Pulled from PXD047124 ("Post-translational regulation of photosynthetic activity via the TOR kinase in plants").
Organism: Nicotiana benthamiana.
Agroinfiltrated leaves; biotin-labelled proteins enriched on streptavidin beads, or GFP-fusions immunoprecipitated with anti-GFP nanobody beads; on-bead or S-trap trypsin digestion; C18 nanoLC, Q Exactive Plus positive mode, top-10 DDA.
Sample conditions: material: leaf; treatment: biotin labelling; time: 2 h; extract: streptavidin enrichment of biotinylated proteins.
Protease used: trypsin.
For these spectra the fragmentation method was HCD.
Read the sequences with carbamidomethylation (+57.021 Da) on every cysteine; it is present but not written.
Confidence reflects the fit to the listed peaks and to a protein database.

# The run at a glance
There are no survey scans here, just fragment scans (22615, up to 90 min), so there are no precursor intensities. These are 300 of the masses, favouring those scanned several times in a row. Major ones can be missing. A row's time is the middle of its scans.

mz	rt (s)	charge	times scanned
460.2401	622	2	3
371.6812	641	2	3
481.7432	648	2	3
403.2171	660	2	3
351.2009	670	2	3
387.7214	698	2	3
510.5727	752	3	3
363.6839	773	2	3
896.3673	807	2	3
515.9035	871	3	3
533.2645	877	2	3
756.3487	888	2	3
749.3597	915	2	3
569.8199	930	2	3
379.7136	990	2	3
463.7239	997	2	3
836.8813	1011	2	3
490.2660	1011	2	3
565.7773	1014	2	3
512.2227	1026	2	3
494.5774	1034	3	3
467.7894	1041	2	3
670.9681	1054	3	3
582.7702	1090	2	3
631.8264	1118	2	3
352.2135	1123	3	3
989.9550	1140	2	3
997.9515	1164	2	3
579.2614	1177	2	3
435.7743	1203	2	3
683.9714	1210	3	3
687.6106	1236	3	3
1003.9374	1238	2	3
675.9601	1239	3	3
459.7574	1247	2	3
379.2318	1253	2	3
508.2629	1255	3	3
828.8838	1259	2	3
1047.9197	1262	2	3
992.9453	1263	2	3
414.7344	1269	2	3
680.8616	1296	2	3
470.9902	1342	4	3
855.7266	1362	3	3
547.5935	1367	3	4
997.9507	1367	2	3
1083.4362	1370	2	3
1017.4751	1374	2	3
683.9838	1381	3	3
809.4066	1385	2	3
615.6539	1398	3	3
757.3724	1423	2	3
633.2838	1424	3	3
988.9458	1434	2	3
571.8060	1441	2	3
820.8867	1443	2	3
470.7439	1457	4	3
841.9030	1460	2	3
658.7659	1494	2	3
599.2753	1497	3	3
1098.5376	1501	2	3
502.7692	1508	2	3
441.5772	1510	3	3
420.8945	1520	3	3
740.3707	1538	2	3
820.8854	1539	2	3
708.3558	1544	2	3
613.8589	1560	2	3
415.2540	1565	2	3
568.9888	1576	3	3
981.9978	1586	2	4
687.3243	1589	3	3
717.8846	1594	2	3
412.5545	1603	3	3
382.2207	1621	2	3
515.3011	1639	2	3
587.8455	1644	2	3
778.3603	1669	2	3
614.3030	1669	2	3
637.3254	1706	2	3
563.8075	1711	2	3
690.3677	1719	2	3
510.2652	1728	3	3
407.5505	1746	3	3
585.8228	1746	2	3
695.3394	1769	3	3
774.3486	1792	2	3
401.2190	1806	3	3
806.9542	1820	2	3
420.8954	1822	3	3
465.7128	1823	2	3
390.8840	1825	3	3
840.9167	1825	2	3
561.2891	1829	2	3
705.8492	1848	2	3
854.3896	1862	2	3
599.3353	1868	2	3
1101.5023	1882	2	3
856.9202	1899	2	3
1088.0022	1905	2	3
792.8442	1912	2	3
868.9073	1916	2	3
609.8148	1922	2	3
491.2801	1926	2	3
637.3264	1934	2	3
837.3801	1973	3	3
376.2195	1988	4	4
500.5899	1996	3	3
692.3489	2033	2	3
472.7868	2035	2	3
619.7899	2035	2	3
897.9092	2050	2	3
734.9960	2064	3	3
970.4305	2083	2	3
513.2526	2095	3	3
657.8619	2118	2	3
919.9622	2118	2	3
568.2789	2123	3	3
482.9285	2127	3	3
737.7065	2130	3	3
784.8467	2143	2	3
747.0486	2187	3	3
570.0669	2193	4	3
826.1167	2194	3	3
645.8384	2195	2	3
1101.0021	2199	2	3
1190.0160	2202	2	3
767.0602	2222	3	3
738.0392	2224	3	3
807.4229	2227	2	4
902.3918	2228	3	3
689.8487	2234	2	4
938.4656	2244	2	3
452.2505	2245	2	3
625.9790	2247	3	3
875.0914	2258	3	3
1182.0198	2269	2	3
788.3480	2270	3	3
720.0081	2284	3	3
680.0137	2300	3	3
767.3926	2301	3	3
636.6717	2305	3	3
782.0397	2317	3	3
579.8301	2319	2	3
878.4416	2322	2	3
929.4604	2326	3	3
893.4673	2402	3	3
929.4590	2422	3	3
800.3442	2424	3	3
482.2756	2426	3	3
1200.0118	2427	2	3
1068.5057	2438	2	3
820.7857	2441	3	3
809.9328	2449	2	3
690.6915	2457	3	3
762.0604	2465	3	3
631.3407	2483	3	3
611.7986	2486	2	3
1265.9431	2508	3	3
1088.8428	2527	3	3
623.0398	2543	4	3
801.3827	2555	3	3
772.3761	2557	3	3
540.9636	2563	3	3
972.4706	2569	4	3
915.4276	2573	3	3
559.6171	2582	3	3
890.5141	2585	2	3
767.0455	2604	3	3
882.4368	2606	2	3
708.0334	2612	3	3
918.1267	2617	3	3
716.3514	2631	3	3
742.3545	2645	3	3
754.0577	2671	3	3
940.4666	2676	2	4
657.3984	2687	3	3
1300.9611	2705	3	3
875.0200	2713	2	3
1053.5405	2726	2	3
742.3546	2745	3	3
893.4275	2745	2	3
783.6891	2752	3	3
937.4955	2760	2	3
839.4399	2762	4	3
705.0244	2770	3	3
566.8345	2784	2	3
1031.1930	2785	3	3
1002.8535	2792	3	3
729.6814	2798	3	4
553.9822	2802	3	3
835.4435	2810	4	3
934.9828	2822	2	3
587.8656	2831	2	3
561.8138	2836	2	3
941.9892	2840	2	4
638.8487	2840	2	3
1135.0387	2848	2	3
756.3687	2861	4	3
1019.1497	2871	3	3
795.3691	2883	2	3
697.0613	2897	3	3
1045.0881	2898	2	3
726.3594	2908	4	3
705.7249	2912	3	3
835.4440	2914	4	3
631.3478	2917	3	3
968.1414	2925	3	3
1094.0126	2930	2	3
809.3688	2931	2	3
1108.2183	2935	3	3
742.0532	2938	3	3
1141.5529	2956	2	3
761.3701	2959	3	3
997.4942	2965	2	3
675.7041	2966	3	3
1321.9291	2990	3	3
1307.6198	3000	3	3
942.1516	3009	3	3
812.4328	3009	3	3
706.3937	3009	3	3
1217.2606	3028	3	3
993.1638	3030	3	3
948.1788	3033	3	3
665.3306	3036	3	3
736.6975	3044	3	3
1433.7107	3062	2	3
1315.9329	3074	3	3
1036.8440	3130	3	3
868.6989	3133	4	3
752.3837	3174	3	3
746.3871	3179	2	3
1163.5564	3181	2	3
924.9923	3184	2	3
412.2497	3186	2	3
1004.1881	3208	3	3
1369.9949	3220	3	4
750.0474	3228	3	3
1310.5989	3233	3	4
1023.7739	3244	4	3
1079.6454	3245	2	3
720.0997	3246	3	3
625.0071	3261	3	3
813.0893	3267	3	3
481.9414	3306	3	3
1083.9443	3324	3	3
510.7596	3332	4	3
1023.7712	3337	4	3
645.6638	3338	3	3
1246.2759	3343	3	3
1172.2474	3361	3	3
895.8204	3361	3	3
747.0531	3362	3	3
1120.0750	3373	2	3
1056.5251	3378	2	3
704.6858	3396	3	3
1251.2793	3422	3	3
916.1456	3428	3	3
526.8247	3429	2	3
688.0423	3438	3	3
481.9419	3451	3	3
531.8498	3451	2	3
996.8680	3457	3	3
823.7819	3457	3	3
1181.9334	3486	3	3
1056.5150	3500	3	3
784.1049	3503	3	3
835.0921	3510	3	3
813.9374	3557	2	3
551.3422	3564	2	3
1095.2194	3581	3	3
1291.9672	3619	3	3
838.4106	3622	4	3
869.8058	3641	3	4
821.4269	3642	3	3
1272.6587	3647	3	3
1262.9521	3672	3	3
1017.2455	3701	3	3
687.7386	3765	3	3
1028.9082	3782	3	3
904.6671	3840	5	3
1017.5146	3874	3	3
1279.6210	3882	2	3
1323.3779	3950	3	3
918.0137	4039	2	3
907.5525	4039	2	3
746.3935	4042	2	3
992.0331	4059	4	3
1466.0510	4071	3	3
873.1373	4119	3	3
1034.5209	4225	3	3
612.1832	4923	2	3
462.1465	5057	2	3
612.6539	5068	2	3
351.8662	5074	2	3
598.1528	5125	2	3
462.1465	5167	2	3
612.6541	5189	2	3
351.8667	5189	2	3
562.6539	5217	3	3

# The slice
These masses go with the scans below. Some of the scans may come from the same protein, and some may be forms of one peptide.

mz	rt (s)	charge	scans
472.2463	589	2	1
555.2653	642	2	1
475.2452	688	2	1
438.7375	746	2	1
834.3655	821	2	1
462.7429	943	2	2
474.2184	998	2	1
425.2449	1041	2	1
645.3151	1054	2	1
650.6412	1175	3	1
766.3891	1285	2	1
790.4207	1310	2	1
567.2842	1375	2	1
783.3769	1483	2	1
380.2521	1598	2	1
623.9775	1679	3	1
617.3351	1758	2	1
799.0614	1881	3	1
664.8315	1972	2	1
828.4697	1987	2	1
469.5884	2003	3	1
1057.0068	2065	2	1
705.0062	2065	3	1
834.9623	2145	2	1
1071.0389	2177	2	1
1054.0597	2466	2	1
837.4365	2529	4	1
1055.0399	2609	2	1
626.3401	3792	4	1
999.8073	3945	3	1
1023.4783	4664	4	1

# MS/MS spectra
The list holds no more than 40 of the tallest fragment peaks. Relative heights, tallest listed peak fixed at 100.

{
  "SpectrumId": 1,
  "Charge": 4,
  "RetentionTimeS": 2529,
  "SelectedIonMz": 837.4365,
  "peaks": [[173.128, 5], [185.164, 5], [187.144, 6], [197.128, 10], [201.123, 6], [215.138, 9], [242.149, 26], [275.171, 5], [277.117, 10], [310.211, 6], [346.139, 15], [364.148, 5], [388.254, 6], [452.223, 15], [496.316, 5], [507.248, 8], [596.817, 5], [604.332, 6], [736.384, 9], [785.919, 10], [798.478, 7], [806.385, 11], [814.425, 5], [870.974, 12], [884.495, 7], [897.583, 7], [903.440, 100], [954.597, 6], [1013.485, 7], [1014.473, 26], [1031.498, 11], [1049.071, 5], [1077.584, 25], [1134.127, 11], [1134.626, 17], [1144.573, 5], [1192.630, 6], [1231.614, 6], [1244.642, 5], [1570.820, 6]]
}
Assigned peaks:
y(3) +GAK: 275.17
y(4) +L: 388.25
y(6) +TD: 604.33
y(8) +SD: 806.39
y(9) +P: 903.44
y(9)++: 452.22
y(10) +Q: 1031.50
y(11) +I: 1144.57
y(12) +S: 1231.61
b(2) +IT: 215.14
b(14)++: 736.38
b(15) +V: 1570.82
b(15)++: 785.92
b(17)++ +IG: 870.97
y(2)-NH3: 201.12
y(10)-H2O: 1013.49
y(10)-NH3: 1014.47
y(10)-H2O++: 507.25
b(2)-H2O: 197.13
b(3)-H2O: 310.21
b(5)-H2O: 496.32
a(2): 187.14
internal IQ: 242.15
internal FE: 277.12
internal FES-H2O: 346.14
internal FES: 364.15
First choice: ITLSVTQSKPETGEVIGVFESIQPSDTDLGAK
ID confidence: 90%
Next best: nothing close
Protein: Oxygen-evolving enhancer protein 1, chloroplastic (PSBO, Q40459, Nicotiana tabacum)

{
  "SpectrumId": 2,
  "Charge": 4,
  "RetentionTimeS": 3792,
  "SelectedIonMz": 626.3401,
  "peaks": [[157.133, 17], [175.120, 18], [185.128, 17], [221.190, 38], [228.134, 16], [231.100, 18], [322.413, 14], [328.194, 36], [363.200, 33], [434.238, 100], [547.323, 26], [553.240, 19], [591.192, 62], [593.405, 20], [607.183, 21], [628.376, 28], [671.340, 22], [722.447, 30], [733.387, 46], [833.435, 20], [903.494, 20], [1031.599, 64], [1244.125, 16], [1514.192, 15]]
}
Assigned peaks:
y(1) +R: 175.12
y(3) +ST: 363.20
y(4) +A: 434.24
y(5) +I: 547.32
y(7) +DA: 733.39
y(9) +GI: 903.49
b(6): 593.41
b(7) +E: 722.45
internal AL-CO: 157.13
internal AL: 185.13
internal LN: 228.13
internal TE: 231.10
First choice: VPVALLEYSLNAVTEGIDAIASTR
ID confidence: 90%
Next best: nothing close
Protein: 2-isopropylmalate synthase (LOC104225991, A0A1U7WFY8, Nicotiana sylvestris)

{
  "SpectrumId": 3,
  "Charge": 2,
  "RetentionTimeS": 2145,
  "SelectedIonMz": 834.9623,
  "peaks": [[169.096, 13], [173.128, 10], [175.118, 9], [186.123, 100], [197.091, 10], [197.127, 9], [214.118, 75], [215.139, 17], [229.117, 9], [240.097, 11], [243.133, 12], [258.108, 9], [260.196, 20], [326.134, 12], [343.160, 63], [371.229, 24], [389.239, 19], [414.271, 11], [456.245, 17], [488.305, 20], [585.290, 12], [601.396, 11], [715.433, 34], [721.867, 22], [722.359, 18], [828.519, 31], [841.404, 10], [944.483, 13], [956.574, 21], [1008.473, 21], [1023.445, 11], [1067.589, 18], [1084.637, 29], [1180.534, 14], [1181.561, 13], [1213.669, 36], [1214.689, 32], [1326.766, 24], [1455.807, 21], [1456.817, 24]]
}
Assigned peaks:
y(2) +LK: 260.20
y(3) +E: 389.24
y(4) +V: 488.31
y(5) +L: 601.40
y(6) +N: 715.43
y(7) +I: 828.52
y(8) +Q: 956.57
y(9) +Q: 1084.64
y(10) +E: 1213.67
y(11) +L: 1326.77
y(12) +E: 1455.81
b(2) +NV: 214.12
b(3) +E: 343.16
b(4) +L: 456.25
b(5) +E: 585.29
b(7) +QQ: 841.40
y(3)-H2O: 371.23
b(2)-NH3: 197.09
b(3)-NH3: 326.13
a(2): 186.12
internal EL-CO: 215.14
internal VE: 229.12
internal EQ-H2O: 240.10
internal EL: 243.13
internal EQ: 258.11
y(12) iso1: 1456.82
First choice: NVELEQQINLVELK
ID confidence: 99%
Next best: nothing close
Protein: LOW QUALITY PROTEIN: myosin heavy chain, cardiac muscle isoform (LOC104250097, A0A1U7YLK7, Nicotiana sylvestris)

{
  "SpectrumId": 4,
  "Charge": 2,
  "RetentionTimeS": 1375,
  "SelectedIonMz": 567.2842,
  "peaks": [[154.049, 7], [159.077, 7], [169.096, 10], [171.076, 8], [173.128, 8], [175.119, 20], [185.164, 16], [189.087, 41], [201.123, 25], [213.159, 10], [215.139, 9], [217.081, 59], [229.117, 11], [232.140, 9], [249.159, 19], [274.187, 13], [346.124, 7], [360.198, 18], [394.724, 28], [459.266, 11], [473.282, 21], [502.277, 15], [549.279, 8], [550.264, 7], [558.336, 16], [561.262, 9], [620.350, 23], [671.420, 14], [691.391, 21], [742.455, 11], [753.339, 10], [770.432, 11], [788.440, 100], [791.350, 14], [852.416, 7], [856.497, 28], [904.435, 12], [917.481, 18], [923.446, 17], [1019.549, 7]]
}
Assigned peaks:
y(1) +R: 175.12
y(2) +G: 232.14
y(3) +Q: 360.20
y(4) +L: 473.28
y(5) +F: 620.35
y(6) +A: 691.39
y(7) +P: 788.44
y(7)++: 394.72
y(8) +E: 917.48
b(2) +SE: 217.08
b(3) +E: 346.12
a(2): 189.09
internal PA: 169.10
First choice: SEEPAFLQGR
ID confidence: 99%
Next best: nothing close
Protein: phenylalanine--tRNA ligase (LOC104230973, A0A1U7X5N2, Nicotiana sylvestris)

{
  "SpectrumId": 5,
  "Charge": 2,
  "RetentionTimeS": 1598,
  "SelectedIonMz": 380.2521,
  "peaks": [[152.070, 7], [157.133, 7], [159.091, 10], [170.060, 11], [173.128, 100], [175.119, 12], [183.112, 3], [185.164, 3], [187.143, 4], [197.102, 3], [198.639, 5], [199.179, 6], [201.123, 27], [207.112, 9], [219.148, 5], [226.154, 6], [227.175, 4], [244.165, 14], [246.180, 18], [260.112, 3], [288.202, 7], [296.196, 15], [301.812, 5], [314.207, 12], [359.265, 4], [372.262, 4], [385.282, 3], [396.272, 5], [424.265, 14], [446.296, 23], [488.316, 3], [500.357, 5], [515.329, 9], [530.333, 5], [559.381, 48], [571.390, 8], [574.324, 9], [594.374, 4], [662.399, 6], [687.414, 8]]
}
Assigned peaks:
y(2) +VK: 246.18
y(3) +L: 359.27
y(4) +S: 446.30
y(5) +I: 559.38
b(2) +SL: 201.12
b(3) +I: 314.21
b(2)-H2O: 183.11
b(3)-H2O: 296.20
a(2): 173.13
internal LI-CO: 199.18
internal LI: 227.18
First choice: SLISLVK
ID confidence: 45%
Next best: SLLSLVK (confidence 15%)
Leucine and isoleucine cannot be told apart here.
Protein: Dolichyl-diphosphooligosaccharide--protein glycosyltransferase subunit 2 (LOC104236922, A0A1U7XQS2, Nicotiana sylvestris), if the peptide is right

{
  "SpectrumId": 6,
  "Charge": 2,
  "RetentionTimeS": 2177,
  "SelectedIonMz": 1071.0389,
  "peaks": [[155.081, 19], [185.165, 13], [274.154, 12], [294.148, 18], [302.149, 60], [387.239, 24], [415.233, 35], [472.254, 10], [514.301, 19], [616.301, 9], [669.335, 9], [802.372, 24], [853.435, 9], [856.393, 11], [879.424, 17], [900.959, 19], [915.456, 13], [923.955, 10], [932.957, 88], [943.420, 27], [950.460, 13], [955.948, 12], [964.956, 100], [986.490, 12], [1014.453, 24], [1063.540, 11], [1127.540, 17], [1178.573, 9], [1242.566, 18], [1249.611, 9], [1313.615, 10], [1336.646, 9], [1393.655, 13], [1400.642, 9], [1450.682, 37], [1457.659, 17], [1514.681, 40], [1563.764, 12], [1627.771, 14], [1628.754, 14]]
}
Assigned peaks:
y(2) +M[+15.9949]K: 294.15
y(7): 856.39
y(8) +S: 943.42
y(9) +A: 1014.45
y(10) +L: 1127.54
y(11) +D: 1242.57
y(12) +A: 1313.62
y(13) +S: 1400.64
y(14) +G: 1457.66
y(15) +G: 1514.68
y(16) +L: 1627.77
y(19)++ +PGF: 964.96
b(5): 514.30
y(8)-CH4SO: 879.42
y(9)-CH4SO: 950.46
y(10)-CH4SO: 1063.54
y(11)-CH4SO: 1178.57
y(12)-CH4SO: 1249.61
y(13)-CH4SO: 1336.65
y(14)-CH4SO: 1393.66
y(15)-CH4SO: 1450.68
y(16)-CH4SO: 1563.76
y(19)-CH4SO++: 932.96
y(19)-H2O++: 955.95
a(2): 185.17
internal PG: 155.08
internal PGF: 302.15
internal LPGF: 415.23
internal PGFLG: 472.25
First choice: VLPGFLGGSADLASSNM[+15.9949]TLM[+15.9949]K
ID confidence: 99%
Next best: nothing close
Protein: transketolase (LOC104230044, A0A1U7WM95, Nicotiana sylvestris)

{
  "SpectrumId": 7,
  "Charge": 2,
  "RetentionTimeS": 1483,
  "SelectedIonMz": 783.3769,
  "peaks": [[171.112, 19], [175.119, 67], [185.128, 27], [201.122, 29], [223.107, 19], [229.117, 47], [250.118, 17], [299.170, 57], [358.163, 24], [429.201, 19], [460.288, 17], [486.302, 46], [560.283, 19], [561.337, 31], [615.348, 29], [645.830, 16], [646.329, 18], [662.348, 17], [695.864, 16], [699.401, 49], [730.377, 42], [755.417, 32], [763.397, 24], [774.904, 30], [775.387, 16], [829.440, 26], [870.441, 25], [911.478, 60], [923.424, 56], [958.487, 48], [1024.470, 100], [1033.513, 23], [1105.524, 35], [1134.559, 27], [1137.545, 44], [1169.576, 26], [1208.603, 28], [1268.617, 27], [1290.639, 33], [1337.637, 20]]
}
Assigned peaks:
y(1) +R: 175.12
y(6): 662.35
y(7) +T: 763.40
y(8) +C: 923.42
y(9) +T: 1024.47
y(10) +L: 1137.55
y(11) +A: 1208.60
y(12) +E: 1337.64
b(2) +VE: 229.12
b(3) +E: 358.16
b(4) +A: 429.20
y(10)-H2O++: 560.28
a(2): 201.12
First choice: VEEALTCTASELSR
ID confidence: 99%
Next best: nothing close
Protein: LOW QUALITY PROTEIN: myosin heavy chain, cardiac muscle isoform (LOC104250097, A0A1U7YLK7, Nicotiana sylvestris)

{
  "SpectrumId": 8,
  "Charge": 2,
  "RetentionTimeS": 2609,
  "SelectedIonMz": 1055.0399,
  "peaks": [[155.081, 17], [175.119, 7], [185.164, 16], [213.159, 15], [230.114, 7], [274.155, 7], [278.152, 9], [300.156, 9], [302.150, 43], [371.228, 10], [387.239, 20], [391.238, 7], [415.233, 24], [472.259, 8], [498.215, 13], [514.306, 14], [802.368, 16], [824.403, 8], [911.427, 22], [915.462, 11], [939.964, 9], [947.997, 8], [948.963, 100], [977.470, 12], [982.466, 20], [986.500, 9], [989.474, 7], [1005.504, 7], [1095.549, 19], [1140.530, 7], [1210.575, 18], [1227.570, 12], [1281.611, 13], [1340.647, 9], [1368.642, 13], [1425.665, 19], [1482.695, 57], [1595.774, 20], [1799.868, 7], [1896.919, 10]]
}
Relative to scan 6, the neutral mass is about 32.00 Da lighter. Shared peaks include scan 6's b(5). Shifted by that mass: scan 6's y(7) to 824.40, y(8) to 911.43, y(9) to 982.47, y(10) to 1095.55, y(11) to 1210.58.
Assigned peaks:
y(2) +MK: 278.15
y(3) +L: 391.24
y(7): 824.40
y(8) +S: 911.43
y(9) +A: 982.47
y(10) +L: 1095.55
y(11) +D: 1210.58
y(12) +A: 1281.61
y(13) +S: 1368.64
y(14) +G: 1425.67
y(15) +G: 1482.70
y(16) +L: 1595.77
y(18) +GF: 1799.87
y(19) +P: 1896.92
y(19)++: 948.96
y(20)++ +L: 1005.50
b(2) +VL: 213.16
b(5) +PGF: 514.31
y(19)-H2O++: 939.96
a(2): 185.16
internal PG: 155.08
internal ADL: 300.16
internal PGF: 302.15
internal LPGF: 415.23
First choice: VLPGFLGGSADLASSNMTLMK
ID confidence: 99%
Next best: nothing close
Protein: transketolase (LOC104230044, A0A1U7WM95, Nicotiana sylvestris)

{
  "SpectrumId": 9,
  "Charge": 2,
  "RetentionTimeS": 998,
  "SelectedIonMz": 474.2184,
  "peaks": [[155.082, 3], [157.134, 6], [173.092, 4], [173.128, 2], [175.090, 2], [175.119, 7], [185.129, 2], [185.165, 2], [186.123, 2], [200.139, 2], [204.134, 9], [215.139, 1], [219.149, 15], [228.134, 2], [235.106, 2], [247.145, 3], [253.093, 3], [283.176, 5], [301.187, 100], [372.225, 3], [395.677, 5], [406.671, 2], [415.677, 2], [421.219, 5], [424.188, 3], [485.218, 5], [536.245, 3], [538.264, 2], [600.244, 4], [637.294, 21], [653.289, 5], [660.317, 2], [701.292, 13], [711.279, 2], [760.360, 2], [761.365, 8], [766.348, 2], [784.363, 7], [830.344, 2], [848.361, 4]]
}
Assigned peaks:
y(1) +R: 175.12
y(3) +YM[+15.9949]: 485.22
y(4) +D: 600.24
y(5) +T: 701.29
y(6) +F: 848.36
b(2) +VF: 247.15
y(3)-CH4SO: 421.22
y(4)-CH4SO: 536.25
y(5)-CH4SO: 637.29
y(6)-CH4SO: 784.36
y(6)-H2O: 830.34
y(6)-H2O++: 415.68
a(2): 219.15
First choice: VFTDYM[+15.9949]R
ID confidence: 99%
Next best: nothing close
Protein: transketolase (LOC104230044, A0A1U7WM95, Nicotiana sylvestris)

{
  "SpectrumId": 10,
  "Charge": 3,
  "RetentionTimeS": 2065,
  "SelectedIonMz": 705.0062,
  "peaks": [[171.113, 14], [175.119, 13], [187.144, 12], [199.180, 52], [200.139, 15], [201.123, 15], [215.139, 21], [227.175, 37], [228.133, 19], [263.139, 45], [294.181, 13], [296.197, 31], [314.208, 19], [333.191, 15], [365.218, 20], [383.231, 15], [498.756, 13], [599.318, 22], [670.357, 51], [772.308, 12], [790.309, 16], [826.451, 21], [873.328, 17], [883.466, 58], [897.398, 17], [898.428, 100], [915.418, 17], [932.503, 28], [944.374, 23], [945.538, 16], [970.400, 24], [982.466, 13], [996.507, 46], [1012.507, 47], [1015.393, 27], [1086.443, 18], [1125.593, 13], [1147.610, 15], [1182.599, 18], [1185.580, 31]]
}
Assigned peaks:
y(2) +FK: 294.18
y(3) +A: 365.22
y(5) +SF: 599.32
y(6) +A: 670.36
y(8) +GV: 826.45
y(9) +G: 883.47
y(10) +E: 1012.51
y(11) +I: 1125.59
b(8): 790.31
b(8)-H2O: 772.31
b(10)-H2O: 970.40
internal GVA: 228.13
First choice: GTGTANQCPTIEGGVASFAFK
ID confidence: 90%
Next best: nothing close
Protein: a variant or close relative of Oxygen-evolving enhancer protein 1, chloroplastic (PSBO, Q40459, Nicotiana tabacum)

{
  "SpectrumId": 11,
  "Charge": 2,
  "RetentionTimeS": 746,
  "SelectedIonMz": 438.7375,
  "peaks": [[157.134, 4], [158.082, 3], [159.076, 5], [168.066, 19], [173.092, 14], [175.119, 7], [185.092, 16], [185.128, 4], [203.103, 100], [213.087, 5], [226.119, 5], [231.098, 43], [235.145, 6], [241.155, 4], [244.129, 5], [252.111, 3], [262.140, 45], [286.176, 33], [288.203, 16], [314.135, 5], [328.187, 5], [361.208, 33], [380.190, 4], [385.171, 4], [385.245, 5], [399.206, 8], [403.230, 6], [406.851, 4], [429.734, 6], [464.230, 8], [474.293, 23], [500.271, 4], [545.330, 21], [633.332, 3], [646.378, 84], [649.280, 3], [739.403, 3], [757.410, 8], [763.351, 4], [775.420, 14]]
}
Assigned peaks:
y(2) +DK: 262.14
y(3) +V: 361.21
y(4) +L: 474.29
y(5) +A: 545.33
y(6) +T: 646.38
y(7) +E: 775.42
b(2) +TE: 231.10
y(2)-H2O: 244.13
y(7)-H2O: 757.41
b(2)-H2O: 213.09
b(3)-H2O: 314.14
b(4)-H2O: 385.17
a(2): 203.10
precursor-H2O++: 429.73
internal AL-CO: 157.13
internal TA: 173.09
internal AL: 185.13
internal TAL: 286.18
internal LVD: 328.19
internal TALV: 385.25
First choice: TETALVDK
ID confidence: 99%
Next best: nothing close
Protein: transketolase (LOC104230044, A0A1U7WM95, Nicotiana sylvestris)

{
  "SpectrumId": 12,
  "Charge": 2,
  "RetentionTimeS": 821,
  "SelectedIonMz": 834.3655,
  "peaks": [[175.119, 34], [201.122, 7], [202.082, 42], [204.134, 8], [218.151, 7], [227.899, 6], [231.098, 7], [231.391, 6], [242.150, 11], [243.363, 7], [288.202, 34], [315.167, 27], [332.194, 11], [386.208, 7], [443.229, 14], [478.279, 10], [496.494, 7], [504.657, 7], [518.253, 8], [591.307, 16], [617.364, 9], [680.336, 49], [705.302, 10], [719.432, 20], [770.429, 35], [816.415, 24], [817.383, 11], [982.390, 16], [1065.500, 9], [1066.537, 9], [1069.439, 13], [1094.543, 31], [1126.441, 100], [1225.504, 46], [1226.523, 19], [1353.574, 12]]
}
Assigned peaks:
y(1) +R: 175.12
y(8): 982.39
y(9) +S: 1069.44
y(10) +G: 1126.44
y(11) +V: 1225.50
y(12) +Q: 1353.57
b(2) +SN: 202.08
b(3) +L: 315.17
b(4) +Q: 443.23
internal TE: 231.10
internal LQ: 242.15
First choice: SNLQVGSSNCESTER
ID confidence: 99%
Next best: nothing close
Protein: Glycosyltransferase (LOC104250146, A0A1U7Z0W0, Nicotiana sylvestris)

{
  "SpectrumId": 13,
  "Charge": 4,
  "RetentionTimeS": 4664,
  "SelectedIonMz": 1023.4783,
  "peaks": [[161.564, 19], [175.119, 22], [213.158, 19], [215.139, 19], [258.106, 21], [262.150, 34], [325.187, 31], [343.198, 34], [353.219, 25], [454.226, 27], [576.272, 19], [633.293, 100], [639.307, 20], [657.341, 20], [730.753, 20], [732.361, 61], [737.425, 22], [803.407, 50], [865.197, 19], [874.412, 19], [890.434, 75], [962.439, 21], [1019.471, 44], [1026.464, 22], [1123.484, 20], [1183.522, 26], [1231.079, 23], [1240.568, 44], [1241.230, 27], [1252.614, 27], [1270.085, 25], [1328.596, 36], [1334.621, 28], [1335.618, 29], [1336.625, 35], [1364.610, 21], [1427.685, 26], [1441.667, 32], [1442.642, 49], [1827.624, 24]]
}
Assigned peaks: -
First choice: no peptide assigned

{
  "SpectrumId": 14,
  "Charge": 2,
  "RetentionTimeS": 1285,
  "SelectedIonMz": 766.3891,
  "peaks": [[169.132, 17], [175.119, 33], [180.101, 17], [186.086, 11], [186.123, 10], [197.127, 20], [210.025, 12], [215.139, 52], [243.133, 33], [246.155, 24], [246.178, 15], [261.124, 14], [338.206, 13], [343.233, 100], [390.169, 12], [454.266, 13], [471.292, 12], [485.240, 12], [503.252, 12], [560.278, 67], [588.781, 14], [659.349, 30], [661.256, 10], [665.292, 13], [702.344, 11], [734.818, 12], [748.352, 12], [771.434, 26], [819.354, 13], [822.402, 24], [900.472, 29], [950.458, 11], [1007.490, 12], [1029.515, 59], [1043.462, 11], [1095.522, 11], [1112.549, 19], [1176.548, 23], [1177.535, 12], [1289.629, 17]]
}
Assigned peaks:
y(2) +VK: 246.18
y(3) +P: 343.23
y(4) +Q: 471.29
y(7) +SNV: 771.43
y(8) +E: 900.47
y(9) +E: 1029.52
y(10) +M[+15.9949]: 1176.55
y(10)++: 588.78
y(11) +L: 1289.63
b(2) +EI: 243.13
b(4) +LM[+15.9949]: 503.25
y(4)-NH3: 454.27
y(10)-CH4SO: 1112.55
b(3)-H2O: 338.21
b(4)-H2O: 485.24
b(9)-H2O: 1043.46
a(2): 215.14
internal PV-CO: 169.13
internal PV: 197.13
internal LM[+15.9949]: 261.12
internal LM[+15.9949]E: 390.17
First choice: EILM[+15.9949]EESNVQPVK
ID confidence: 99%
Next best: nothing close
Protein: Serine/threonine-protein phosphatase PP2A catalytic subunit (Q9XGH7, Nicotiana tabacum)

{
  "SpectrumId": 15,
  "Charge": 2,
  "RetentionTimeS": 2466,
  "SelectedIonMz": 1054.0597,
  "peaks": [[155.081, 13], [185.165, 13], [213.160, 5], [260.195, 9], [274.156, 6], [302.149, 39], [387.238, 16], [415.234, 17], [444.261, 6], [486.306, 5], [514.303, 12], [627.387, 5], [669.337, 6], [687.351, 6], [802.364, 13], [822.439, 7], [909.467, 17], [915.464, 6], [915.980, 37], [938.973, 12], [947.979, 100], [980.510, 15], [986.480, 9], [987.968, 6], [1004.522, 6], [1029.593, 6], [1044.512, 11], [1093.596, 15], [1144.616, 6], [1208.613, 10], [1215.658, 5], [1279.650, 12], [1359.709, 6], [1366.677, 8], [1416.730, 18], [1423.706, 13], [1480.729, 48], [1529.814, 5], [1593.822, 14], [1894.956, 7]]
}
Assigned peaks:
y(2) +LK: 260.20
y(7): 822.44
y(8) +S: 909.47
y(9) +A: 980.51
y(10) +L: 1093.60
y(11) +D: 1208.61
y(12) +A: 1279.65
y(13) +S: 1366.68
y(14) +G: 1423.71
y(15) +G: 1480.73
y(16) +L: 1593.82
y(19) +PGF: 1894.96
y(19)++: 947.98
y(20)++ +L: 1004.52
b(2) +VL: 213.16
b(5) +PGF: 514.30
b(6) +L: 627.39
y(10)-CH4SO: 1029.59
y(11)-CH4SO: 1144.62
y(12)-CH4SO: 1215.66
y(14)-CH4SO: 1359.71
y(15)-CH4SO: 1416.73
y(16)-CH4SO: 1529.81
y(19)-CH4SO++: 915.98
y(19)-H2O++: 938.97
a(2): 185.17
a(5): 486.31
internal PG: 155.08
internal PGF: 302.15
internal LPGF: 415.23
First choice: VLPGFLGGSADLASSNM[+15.9949]TLLK
ID confidence: 99%
Next best: nothing close
Protein: a variant or close relative of transketolase (LOC104230044, A0A1U7WM95, Nicotiana sylvestris)

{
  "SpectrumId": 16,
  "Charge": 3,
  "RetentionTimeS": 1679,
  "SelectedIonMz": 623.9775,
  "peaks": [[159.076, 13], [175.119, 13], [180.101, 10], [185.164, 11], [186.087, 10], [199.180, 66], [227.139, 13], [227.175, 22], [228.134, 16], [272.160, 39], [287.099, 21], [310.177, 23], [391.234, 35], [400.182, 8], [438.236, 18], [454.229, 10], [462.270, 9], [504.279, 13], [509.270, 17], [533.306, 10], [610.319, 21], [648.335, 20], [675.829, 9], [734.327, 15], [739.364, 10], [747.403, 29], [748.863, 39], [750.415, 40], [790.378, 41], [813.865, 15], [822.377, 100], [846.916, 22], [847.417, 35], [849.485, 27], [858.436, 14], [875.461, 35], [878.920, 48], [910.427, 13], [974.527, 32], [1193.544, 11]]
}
Assigned peaks:
y(2) +YK: 310.18
y(4) +GA: 438.24
y(5) +A: 509.27
y(6) +T: 610.32
y(7) +E: 739.36
y(9) +GN: 910.43
y(12) +PAD: 1193.54
y(14)++ +FR: 748.86
y(15)++ +M[+15.9949]: 822.38
y(16)++ +L: 878.92
b(2) +IL: 227.18
y(15)-CH4SO++: 790.38
y(15)-NH3++: 813.87
y(16)-CH4SO++: 846.92
a(2): 199.18
internal DGN: 287.10
y(16)-CH4SO++ iso1: 847.42
First choice: ILM[+15.9949]FRPADGNETAGAYK
ID confidence: 99%
Next best: nothing close
Protein: transketolase (LOC104230044, A0A1U7WM95, Nicotiana sylvestris)

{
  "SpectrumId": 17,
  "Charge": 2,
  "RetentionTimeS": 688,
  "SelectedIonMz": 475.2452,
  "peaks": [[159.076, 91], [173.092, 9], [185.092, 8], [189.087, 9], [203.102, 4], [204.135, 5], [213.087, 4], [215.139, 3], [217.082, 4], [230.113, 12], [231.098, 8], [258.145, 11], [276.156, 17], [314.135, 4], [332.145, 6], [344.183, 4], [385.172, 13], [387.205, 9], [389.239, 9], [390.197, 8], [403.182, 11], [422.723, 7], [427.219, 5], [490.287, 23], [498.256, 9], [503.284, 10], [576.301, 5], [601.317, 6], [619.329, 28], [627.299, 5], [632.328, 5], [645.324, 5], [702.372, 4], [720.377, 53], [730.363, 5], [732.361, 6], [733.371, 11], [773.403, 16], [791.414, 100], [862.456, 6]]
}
Assigned peaks:
y(2) +EK: 276.16
y(3) +I: 389.24
y(4) +T: 490.29
y(5) +E: 619.33
y(6) +T: 720.38
y(7) +A: 791.41
y(8) +A: 862.46
b(2) +SA: 159.08
b(3) +A: 230.11
y(2)-H2O: 258.15
y(5)-H2O: 601.32
y(6)-H2O: 702.37
y(7)-H2O: 773.40
y(7)-H2O++: 387.21
y(8)-H2O++: 422.72
internal AT: 173.09
internal TE-CO: 203.10
internal TE-H2O: 213.09
internal TI: 215.14
internal TE: 231.10
internal TET-H2O: 314.14
internal TET: 332.15
internal ETI: 344.18
internal ATET: 403.18
First choice: SAATETIEK
ID confidence: 99%
Next best: nothing close
Protein: transketolase (LOC104230044, A0A1U7WM95, Nicotiana sylvestris)

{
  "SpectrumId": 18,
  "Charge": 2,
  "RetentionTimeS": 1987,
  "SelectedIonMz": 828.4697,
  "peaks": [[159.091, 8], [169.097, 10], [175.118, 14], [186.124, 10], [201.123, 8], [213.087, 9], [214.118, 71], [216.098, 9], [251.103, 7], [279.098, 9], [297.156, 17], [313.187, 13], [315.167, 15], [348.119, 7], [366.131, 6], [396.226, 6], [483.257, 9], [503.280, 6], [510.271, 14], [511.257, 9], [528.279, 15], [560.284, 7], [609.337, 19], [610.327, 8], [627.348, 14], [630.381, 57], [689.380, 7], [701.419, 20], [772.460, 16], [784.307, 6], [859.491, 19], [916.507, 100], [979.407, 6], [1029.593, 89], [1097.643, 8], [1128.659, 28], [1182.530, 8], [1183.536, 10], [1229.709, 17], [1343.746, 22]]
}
Assigned peaks:
y(6): 630.38
y(7) +A: 701.42
y(8) +A: 772.46
y(9) +S: 859.49
y(10) +G: 916.51
y(11) +L: 1029.59
y(12) +V: 1128.66
y(13) +T: 1229.71
y(14) +N: 1343.75
b(2) +VN: 214.12
b(3) +V: 313.19
b(5) +NT: 528.28
b(6) +V: 627.35
b(5)-H2O: 510.27
b(5)-NH3: 511.26
b(6)-H2O: 609.34
b(6)-NH3: 610.33
a(2): 186.12
internal AP: 169.10
internal TV: 201.12
internal NT: 216.10
internal VNT-H2O: 297.16
internal VNT: 315.17
First choice: VNVNTVLGSAAPSLSVK
ID confidence: 99%
Next best: nothing close
Protein: Dolichyl-diphosphooligosaccharide--protein glycosyltransferase subunit 2 (LOC104236922, A0A1U7XQS2, Nicotiana sylvestris)

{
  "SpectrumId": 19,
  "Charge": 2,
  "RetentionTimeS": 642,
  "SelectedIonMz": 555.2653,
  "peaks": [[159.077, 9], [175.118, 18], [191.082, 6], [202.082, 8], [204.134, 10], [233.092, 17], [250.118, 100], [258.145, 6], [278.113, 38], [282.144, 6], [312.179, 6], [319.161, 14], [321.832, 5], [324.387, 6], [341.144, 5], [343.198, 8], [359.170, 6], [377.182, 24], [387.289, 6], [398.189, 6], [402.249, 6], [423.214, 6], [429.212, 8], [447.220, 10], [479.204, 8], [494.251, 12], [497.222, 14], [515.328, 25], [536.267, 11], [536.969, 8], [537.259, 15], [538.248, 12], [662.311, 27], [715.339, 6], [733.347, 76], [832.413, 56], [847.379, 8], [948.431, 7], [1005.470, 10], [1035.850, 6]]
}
Assigned peaks:
y(2) +GK: 204.13
y(3) +N[+0.9840]: 319.16
y(4) +Q: 447.22
y(6) +SQ: 662.31
y(7) +A: 733.35
y(8) +V: 832.41
b(2) +NY: 278.11
b(3) +V: 377.18
y(4)-H2O: 429.21
y(7)-H2O: 715.34
b(3)-H2O: 359.17
a(2): 250.12
internal AS: 159.08
internal VAS: 258.15
First choice: NYVASQQN[+0.9840]GK
ID confidence: 98%
Next best: nothing close
Protein: Sulfite reductase 1 [ferredoxin], chloroplastic (SIR1, O82802, Nicotiana tabacum)

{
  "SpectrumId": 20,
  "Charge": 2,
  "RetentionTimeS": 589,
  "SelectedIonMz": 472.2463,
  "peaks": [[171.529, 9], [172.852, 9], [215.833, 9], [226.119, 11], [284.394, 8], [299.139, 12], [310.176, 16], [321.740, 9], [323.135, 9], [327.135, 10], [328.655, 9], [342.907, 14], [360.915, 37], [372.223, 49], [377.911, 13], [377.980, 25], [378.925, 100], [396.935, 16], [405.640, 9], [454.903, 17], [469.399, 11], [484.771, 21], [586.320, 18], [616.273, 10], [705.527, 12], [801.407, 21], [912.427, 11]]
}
Assigned peaks:
y(3) +PQK: 372.22
y(5) +DV: 586.32
y(7) +SQ: 801.41
First choice: AASQDVPQK
ID confidence: 75%
Next best: nothing close
Protein: Interactor of constitutive active ROPs 3-like isoform X1 (LOC104229216, A0A1U7WS20, Nicotiana sylvestris), if the peptide is right

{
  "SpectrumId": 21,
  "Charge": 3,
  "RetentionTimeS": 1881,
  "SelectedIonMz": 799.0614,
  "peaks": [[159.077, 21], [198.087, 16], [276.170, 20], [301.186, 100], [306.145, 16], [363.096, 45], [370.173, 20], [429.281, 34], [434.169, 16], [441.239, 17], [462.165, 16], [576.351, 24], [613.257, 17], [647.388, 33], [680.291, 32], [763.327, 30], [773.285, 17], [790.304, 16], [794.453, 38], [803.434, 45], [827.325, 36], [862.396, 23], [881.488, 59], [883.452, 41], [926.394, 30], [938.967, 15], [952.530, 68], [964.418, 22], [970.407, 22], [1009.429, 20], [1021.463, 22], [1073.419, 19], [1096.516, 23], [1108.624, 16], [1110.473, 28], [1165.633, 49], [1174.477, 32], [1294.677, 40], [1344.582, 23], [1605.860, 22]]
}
Against scan 10, this peptide measures about 282.17 Da heavier. Shared peaks include that scan's b(8). Shifted by that mass: scan 10's y(2) to 576.35 (y(5) here), y(3) to 647.39 (y(6) here), y(5) to 881.49 (y(8) here), y(6) to 952.53 (y(9) here), y(8) to 1108.62 (y(11) here).
Assigned peaks:
y(3) +PGK: 301.19
y(4) +K: 429.28
y(5) +F: 576.35
y(6) +A: 647.39
y(7) +F: 794.45
y(8) +S: 881.49
y(9) +A: 952.53
y(11) +GV: 1108.62
y(12) +G: 1165.63
y(13) +E: 1294.68
y(16) +PTI: 1605.86
y(16)++: 803.43
y(17)++ +C: 883.45
b(2) +GT: 159.08
b(8): 790.30
b(14): 1344.58
b(22)++: 1096.52
y(18)-NH3++: 938.97
b(3)-H2O: 198.09
b(5)-H2O: 370.17
b(7)-NH3: 613.26
b(8)-NH3: 773.29
b(10)-H2O: 970.41
internal FK: 276.17
internal ASF: 306.15
First choice: GTGTANQCPTIEGGVASFAFKPGK
ID confidence: 99%
Next best: nothing close
Protein: a variant or close relative of Oxygen-evolving enhancer protein 1, chloroplastic (PSBO, Q40459, Nicotiana tabacum)

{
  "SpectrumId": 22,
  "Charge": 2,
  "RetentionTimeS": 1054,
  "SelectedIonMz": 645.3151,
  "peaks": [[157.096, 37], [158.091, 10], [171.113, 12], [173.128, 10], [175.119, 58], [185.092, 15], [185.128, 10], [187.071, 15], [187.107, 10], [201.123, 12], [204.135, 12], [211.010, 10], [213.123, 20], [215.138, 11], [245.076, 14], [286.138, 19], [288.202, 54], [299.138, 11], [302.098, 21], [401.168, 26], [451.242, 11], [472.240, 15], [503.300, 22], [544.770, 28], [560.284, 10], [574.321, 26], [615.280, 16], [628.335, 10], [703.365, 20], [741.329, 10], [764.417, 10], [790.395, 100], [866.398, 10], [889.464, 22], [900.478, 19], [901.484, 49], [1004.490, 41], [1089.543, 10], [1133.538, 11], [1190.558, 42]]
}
Assigned peaks:
y(5): 574.32
y(6) +E: 703.37
y(7) +S: 790.40
y(8) +V: 889.46
y(9) +D: 1004.49
y(10) +E: 1133.54
y(11) +G: 1190.56
b(2) +VG: 157.10
b(3) +E: 286.14
b(4) +D: 401.17
internal GED: 302.10
First choice: VGEDVSEANLEK
ID confidence: 99%
Next best: nothing close
Protein: Serine/threonine-protein kinase pakA-like (LOC104216817, A0A1U7VJZ0, Nicotiana sylvestris)

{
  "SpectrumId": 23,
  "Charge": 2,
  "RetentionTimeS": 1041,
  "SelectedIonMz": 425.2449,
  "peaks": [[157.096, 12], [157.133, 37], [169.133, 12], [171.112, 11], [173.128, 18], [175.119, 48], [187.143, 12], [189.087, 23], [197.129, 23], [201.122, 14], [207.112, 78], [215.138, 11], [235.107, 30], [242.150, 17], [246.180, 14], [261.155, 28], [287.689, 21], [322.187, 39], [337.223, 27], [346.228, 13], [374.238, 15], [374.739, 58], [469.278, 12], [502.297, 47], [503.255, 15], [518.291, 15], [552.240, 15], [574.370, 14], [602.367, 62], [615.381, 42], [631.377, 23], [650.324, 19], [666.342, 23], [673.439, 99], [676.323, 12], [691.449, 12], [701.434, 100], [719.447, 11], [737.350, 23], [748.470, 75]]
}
Assigned peaks:
y(2) +NK: 261.16
y(3) +L: 374.24
y(5) +GA: 502.30
y(6) +I: 615.38
b(2) +AY: 235.11
a(2): 207.11
internal IGA: 242.15
First choice: AYIGALNK
ID confidence: 95%
Next best: nothing close
Protein: 2-isopropylmalate synthase (LOC104225991, A0A1U7WFY8, Nicotiana sylvestris)

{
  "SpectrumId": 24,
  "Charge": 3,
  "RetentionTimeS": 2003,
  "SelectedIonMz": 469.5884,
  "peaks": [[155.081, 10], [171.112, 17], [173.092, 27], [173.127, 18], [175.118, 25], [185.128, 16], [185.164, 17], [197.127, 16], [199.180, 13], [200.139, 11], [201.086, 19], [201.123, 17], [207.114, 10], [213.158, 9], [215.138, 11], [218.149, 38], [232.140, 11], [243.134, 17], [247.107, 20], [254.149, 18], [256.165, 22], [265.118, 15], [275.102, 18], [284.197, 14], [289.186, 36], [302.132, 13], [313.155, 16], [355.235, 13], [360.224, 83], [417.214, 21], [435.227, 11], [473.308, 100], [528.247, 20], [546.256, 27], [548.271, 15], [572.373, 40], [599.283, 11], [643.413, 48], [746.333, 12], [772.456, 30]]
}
Assigned peaks:
y(2) +AK: 218.15
y(3) +A: 289.19
y(4) +A: 360.22
y(5) +I: 473.31
y(6) +V: 572.37
y(7) +A: 643.41
y(8) +E: 772.46
y(2)-H2O: 200.14
y(2)-NH3: 201.12
b(2)-H2O: 275.10
b(5)-H2O: 546.26
b(7)-H2O: 746.33
a(2): 265.12
internal TA-H2O: 155.08
internal GI: 171.11
internal TA: 173.09
internal IA: 185.13
internal VI-CO: 185.16
internal IT-H2O: 197.13
internal AE: 201.09
internal VI: 213.16
internal IT: 215.14
internal IAA: 256.17
internal AVI: 284.20
internal TAE: 302.13
internal AVIA: 355.24
First choice: EYGITAEAVIAAAK
ID confidence: 99%
Next best: nothing close
Protein: transketolase (LOC104230044, A0A1U7WM95, Nicotiana sylvestris)

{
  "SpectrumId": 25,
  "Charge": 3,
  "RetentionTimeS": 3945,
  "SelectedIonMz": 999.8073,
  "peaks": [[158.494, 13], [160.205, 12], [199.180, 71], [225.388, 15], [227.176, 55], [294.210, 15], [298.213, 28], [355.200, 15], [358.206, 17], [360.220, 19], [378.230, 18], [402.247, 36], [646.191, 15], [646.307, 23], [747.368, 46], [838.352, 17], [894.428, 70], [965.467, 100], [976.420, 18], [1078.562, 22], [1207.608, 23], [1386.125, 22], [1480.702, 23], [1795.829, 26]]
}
Assigned peaks:
y(4): 402.25
y(6) +ED: 646.31
y(7) +T: 747.37
y(8) +F: 894.43
y(9) +A: 965.47
y(10) +I: 1078.56
y(11) +E: 1207.61
y(14) +GDT: 1480.70
y(17) +SID: 1795.83
y(25)++: 1386.13
b(2) +LI: 227.18
b(3) +A: 298.21
a(2): 199.18
First choice: LIAFYDDNHISIDGDTEIAFTEDVGAR
ID confidence: 90%
Next best: nothing close
Protein: transketolase (LOC104230044, A0A1U7WM95, Nicotiana sylvestris)

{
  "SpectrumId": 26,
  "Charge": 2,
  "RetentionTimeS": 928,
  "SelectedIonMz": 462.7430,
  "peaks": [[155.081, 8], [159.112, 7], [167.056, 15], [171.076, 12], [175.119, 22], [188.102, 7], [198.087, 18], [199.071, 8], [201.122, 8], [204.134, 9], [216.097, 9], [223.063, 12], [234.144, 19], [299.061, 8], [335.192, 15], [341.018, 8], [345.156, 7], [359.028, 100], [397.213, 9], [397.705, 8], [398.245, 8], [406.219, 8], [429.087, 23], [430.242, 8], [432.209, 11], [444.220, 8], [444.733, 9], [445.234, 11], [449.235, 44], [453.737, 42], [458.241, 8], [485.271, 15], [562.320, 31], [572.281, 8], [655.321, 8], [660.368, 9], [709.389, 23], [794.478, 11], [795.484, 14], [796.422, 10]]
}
Assigned peaks:
y(2) +SK: 234.14
y(3) +T: 335.19
y(4) +N: 449.24
y(5) +L: 562.32
y(6) +F: 709.39
y(7) +S: 796.42
b(2) +QS: 216.10
y(4)-NH3: 432.21
b(2)-H2O: 198.09
b(2)-NH3: 199.07
b(3)-H2O: 345.16
b(4)-H2O: 458.24
b(5)-H2O: 572.28
a(2): 188.10
precursor-H2O++: 453.74
First choice: QSFLNTSK
ID confidence: 99%
Next best: nothing close
Protein: Ras-related protein RABH1b (LOC104217961, A0A1U7VXB5, Nicotiana sylvestris)

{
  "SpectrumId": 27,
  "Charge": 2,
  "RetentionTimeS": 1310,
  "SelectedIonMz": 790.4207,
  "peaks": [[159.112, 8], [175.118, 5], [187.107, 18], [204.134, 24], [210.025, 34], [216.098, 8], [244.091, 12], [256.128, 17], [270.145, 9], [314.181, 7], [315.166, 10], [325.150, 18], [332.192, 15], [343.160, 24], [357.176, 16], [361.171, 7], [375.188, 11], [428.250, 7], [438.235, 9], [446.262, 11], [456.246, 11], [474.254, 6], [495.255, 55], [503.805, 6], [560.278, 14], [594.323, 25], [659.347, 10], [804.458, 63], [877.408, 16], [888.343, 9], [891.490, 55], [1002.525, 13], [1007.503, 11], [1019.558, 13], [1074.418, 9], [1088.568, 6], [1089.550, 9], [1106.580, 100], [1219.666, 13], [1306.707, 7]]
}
Assigned peaks:
y(2) +GK: 204.13
y(3) +Q: 332.19
y(4) +Y: 495.26
y(5) +V: 594.32
y(7) +PI: 804.46
y(8) +S: 891.49
y(9) +Q: 1019.56
y(10) +S: 1106.58
y(11) +I: 1219.67
y(12) +S: 1306.71
b(2) +VS: 187.11
b(4) +SS: 361.17
b(5) +I: 474.25
y(3)-H2O: 314.18
y(3)-NH3: 315.17
y(9)-NH3: 1002.53
y(10)-H2O: 1088.57
y(10)-NH3: 1089.55
b(3)-H2O: 256.13
b(4)-H2O: 343.16
b(5)-H2O: 456.25
a(2): 159.11
a(5): 446.26
internal SQ: 216.10
internal SSSI: 375.19
First choice: VSSSISQSPIVYQGK
ID confidence: 99%
Next best: nothing close
Protein: Mitochondrial import receptor subunit TOM9-2-like (LOC104247548, A0A1U7YFI1, Nicotiana sylvestris)

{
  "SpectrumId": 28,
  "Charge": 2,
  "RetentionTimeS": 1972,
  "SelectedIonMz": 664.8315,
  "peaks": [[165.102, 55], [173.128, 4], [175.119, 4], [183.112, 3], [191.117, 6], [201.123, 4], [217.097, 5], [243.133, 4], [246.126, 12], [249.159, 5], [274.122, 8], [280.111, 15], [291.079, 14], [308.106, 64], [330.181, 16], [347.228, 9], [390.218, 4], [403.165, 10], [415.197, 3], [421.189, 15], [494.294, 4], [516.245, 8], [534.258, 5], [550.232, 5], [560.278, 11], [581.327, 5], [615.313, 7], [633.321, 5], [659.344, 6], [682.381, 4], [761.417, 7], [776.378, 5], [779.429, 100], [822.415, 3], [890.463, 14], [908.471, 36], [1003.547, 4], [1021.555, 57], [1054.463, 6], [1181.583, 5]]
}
Assigned peaks:
y(3) +TVK: 347.23
y(4) +F: 494.29
y(5) +S: 581.33
y(6) +T: 682.38
y(7) +P: 779.43
y(7)++: 390.22
y(8) +E: 908.47
y(9) +L: 1021.56
y(10) +C: 1181.58
b(2) +FC: 308.11
b(3) +L: 421.19
b(4) +E: 550.23
y(7)-H2O: 761.42
y(8)-H2O: 890.46
y(9)-H2O: 1003.55
a(2): 280.11
internal TV-CO: 173.13
internal TV-H2O: 183.11
internal TV: 201.12
internal LE: 243.13
internal CL-CO: 246.13
internal CL: 274.12
internal CLE: 403.17
internal PTSFT: 534.26
internal PTSFTV: 633.32
First choice: FCLEPTSFTVK
ID confidence: 99%
Next best: nothing close
Protein: Oxygen-evolving enhancer protein 1, chloroplastic (PSBO, Q40459, Nicotiana tabacum)

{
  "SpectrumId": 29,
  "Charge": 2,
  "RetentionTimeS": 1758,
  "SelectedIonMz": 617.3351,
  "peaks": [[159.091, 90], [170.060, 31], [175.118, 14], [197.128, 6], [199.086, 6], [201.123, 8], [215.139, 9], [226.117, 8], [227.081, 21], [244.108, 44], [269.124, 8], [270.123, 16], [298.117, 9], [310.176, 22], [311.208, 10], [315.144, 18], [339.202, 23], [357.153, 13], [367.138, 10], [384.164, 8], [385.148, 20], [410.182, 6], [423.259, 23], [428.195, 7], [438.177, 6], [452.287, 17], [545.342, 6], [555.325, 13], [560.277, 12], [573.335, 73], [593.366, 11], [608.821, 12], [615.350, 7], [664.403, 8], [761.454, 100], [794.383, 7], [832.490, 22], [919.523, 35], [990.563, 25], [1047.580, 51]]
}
Assigned peaks:
y(2) +YK: 310.18
y(3) +I: 423.26
y(5) +GI: 593.37
y(6) +A: 664.40
y(7) +P: 761.45
y(8) +A: 832.49
y(9) +S: 919.52
y(10) +A: 990.56
y(11) +G: 1047.58
b(2) +WG: 244.11
b(3) +A: 315.14
b(4)-H2O: 384.16
precursor-NH3++: 608.82
internal PAG: 226.12
internal PAGI: 339.20
internal PAGII: 452.29
internal PAGIIY: 615.35
imm W: 159.09
First choice: WGASAPAGIIYK
ID confidence: 99%
Next best: nothing close
Protein: transketolase (LOC104230044, A0A1U7WM95, Nicotiana sylvestris)

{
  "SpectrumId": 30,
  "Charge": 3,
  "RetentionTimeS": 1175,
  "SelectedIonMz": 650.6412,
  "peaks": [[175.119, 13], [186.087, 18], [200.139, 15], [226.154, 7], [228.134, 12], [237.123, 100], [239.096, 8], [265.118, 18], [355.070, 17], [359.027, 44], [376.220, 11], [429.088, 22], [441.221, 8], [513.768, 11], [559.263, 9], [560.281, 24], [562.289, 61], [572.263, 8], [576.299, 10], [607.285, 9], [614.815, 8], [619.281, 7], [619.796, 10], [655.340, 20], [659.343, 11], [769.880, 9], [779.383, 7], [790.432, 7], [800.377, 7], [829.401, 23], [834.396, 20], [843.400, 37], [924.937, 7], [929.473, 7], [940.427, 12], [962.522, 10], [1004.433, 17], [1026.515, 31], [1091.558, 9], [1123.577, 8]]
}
Assigned peaks:
y(3) +TQK: 376.22
y(5) +AE: 576.30
y(7) +TL: 790.43
y(9) +TA: 962.52
y(10) +E: 1091.56
y(11)++ +H: 614.82
y(15)++: 843.40
y(16)++ +Y: 924.94
b(2) +TY: 265.12
y(14)-H2O++: 769.88
y(15)-H2O++: 834.40
a(2): 237.12
First choice: TYEEQAHETATLAETQK
ID confidence: 99%
Next best: nothing close
Protein: LOW QUALITY PROTEIN: myosin heavy chain, cardiac muscle isoform (LOC104250097, A0A1U7YLK7, Nicotiana sylvestris)

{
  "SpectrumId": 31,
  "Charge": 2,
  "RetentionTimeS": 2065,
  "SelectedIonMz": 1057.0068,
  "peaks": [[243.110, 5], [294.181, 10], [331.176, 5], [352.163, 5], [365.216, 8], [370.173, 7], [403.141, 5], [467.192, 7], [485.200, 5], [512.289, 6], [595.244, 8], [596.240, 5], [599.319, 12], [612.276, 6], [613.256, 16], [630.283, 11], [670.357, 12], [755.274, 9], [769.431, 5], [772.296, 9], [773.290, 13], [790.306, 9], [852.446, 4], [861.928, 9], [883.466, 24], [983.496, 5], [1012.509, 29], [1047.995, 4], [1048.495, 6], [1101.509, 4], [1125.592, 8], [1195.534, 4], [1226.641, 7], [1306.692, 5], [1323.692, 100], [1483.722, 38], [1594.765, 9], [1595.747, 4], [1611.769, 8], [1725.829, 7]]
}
The same neutral mass as scan 10, at another charge and at about the same time. The peaks in common include scan 10's y(2), y(3), y(5), y(6), y(9), y(10) and y(11).
Assigned peaks:
y(2) +FK: 294.18
y(3) +A: 365.22
y(4) +F: 512.29
y(5) +S: 599.32
y(6) +A: 670.36
y(7) +V: 769.43
y(9) +GG: 883.47
y(10) +E: 1012.51
y(11) +I: 1125.59
y(12) +T: 1226.64
y(13) +P: 1323.69
y(14) +C: 1483.72
y(15) +Q: 1611.77
y(16) +N: 1725.83
b(7): 630.28
b(11): 1101.51
y(15)-NH3: 1594.77
b(5)-H2O: 370.17
b(6)-NH3: 485.20
b(7)-H2O: 612.28
b(7)-NH3: 613.26
b(8)-H2O: 772.30
b(8)-NH3: 773.29
precursor-H2O++: 1048.00
precursor-NH3++: 1048.50
internal NQ: 243.11
internal NQC: 403.14
First choice: GTGTANQCPTIEGGVASFAFK
ID confidence: 99%
Next best: nothing close
Protein: a variant or close relative of Oxygen-evolving enhancer protein 1, chloroplastic (PSBO, Q40459, Nicotiana tabacum)

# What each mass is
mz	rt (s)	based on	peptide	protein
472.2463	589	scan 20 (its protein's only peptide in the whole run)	AASQDVPQK (uncertain)	Interactor of constitutive active ROPs 3-like isoform X1 (A0A1U7WS20), if the peptide is right (rests on one peptide)
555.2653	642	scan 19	NYVASQQN[+0.9840]GK	SIR1
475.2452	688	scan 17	SAATETIEK	transketolase (A0A1U7WM95)
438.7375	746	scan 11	TETALVDK	transketolase (A0A1U7WM95)
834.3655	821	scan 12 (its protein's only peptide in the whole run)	SNLQVGSSNCESTER	Glycosyltransferase (A0A1U7Z0W0) (rests on one peptide)
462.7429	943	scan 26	QSFLNTSK	Ras-related protein RABH1b (A0A1U7VXB5)
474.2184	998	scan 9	VFTDYM[+15.9949]R	transketolase (A0A1U7WM95)
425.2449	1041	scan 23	AYIGALNK	2-isopropylmalate synthase (A0A1U7WFY8)
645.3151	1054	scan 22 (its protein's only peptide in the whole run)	VGEDVSEANLEK	Serine/threonine-protein kinase pakA-like (A0A1U7VJZ0) (rests on one peptide)
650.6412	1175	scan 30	TYEEQAHETATLAETQK	LOW QUALITY PROTEIN: myosin heavy chain, cardiac muscle isoform (A0A1U7YLK7)
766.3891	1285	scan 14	EILM[+15.9949]EESNVQPVK	Serine/threonine-protein phosphatase PP2A catalytic subunit (Q9XGH7)
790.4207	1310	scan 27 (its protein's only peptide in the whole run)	VSSSISQSPIVYQGK	Mitochondrial import receptor subunit TOM9-2-like (A0A1U7YFI1) (rests on one peptide)
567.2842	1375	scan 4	SEEPAFLQGR	phenylalanine--tRNA ligase (A0A1U7X5N2)
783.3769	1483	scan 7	VEEALTCTASELSR	LOW QUALITY PROTEIN: myosin heavy chain, cardiac muscle isoform (A0A1U7YLK7)
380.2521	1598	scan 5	SLISLVK (only a guess)	Dolichyl-diphosphooligosaccharide--protein glycosyltransferase subunit 2 (A0A1U7XQS2), if the peptide is right
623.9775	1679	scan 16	ILM[+15.9949]FRPADGNETAGAYK	transketolase (A0A1U7WM95)
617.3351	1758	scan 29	WGASAPAGIIYK	transketolase (A0A1U7WM95)
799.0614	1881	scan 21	GTGTANQCPTIEGGVASFAFKPGK	a variant or close relative of PSBO
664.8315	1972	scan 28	FCLEPTSFTVK	PSBO
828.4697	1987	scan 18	VNVNTVLGSAAPSLSVK	Dolichyl-diphosphooligosaccharide--protein glycosyltransferase subunit 2 (A0A1U7XQS2)
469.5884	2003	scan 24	EYGITAEAVIAAAK	transketolase (A0A1U7WM95)
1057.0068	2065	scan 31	GTGTANQCPTIEGGVASFAFK	a variant or close relative of PSBO
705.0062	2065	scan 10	GTGTANQCPTIEGGVASFAFK	a variant or close relative of PSBO
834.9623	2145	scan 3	NVELEQQINLVELK	LOW QUALITY PROTEIN: myosin heavy chain, cardiac muscle isoform (A0A1U7YLK7)
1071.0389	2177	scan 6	VLPGFLGGSADLASSNM[+15.9949]TLM[+15.9949]K	transketolase (A0A1U7WM95)
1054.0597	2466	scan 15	VLPGFLGGSADLASSNM[+15.9949]TLLK	a variant or close relative of transketolase (A0A1U7WM95)
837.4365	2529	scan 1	ITLSVTQSKPETGEVIGVFESIQPSDTDLGAK	PSBO
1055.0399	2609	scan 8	VLPGFLGGSADLASSNMTLMK	transketolase (A0A1U7WM95)
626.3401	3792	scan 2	VPVALLEYSLNAVTEGIDAIASTR	2-isopropylmalate synthase (A0A1U7WFY8)
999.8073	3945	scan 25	LIAFYDDNHISIDGDTEIAFTEDVGAR	transketolase (A0A1U7WM95)
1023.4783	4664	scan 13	not assigned	-

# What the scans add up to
- Scans 1, 10, 21, 28 and 31: 4 peptides of Oxygen-evolving enhancer protein 1, chloroplastic (PSBO, Q40459, Nicotiana tabacum) or of its close relatives.
- Scans 2 and 23: 2 peptides of 2-isopropylmalate synthase (LOC104225991, A0A1U7WFY8, Nicotiana sylvestris). These scans cover residues 516-539 and 579-586 of its 606 residues.
- Scans 3, 7 and 30: 3 peptides of LOW QUALITY PROTEIN: myosin heavy chain, cardiac muscle isoform (LOC104250097, A0A1U7YLK7, Nicotiana sylvestris). These scans cover residues 279-292, 514-527 and 996-1012 of its 1315 residues.
- Scans 6, 8, 9, 11, 15, 16, 17, 24, 25 and 29: 9 peptides of transketolase (LOC104230044, A0A1U7WM95, Nicotiana sylvestris) or of its close relatives.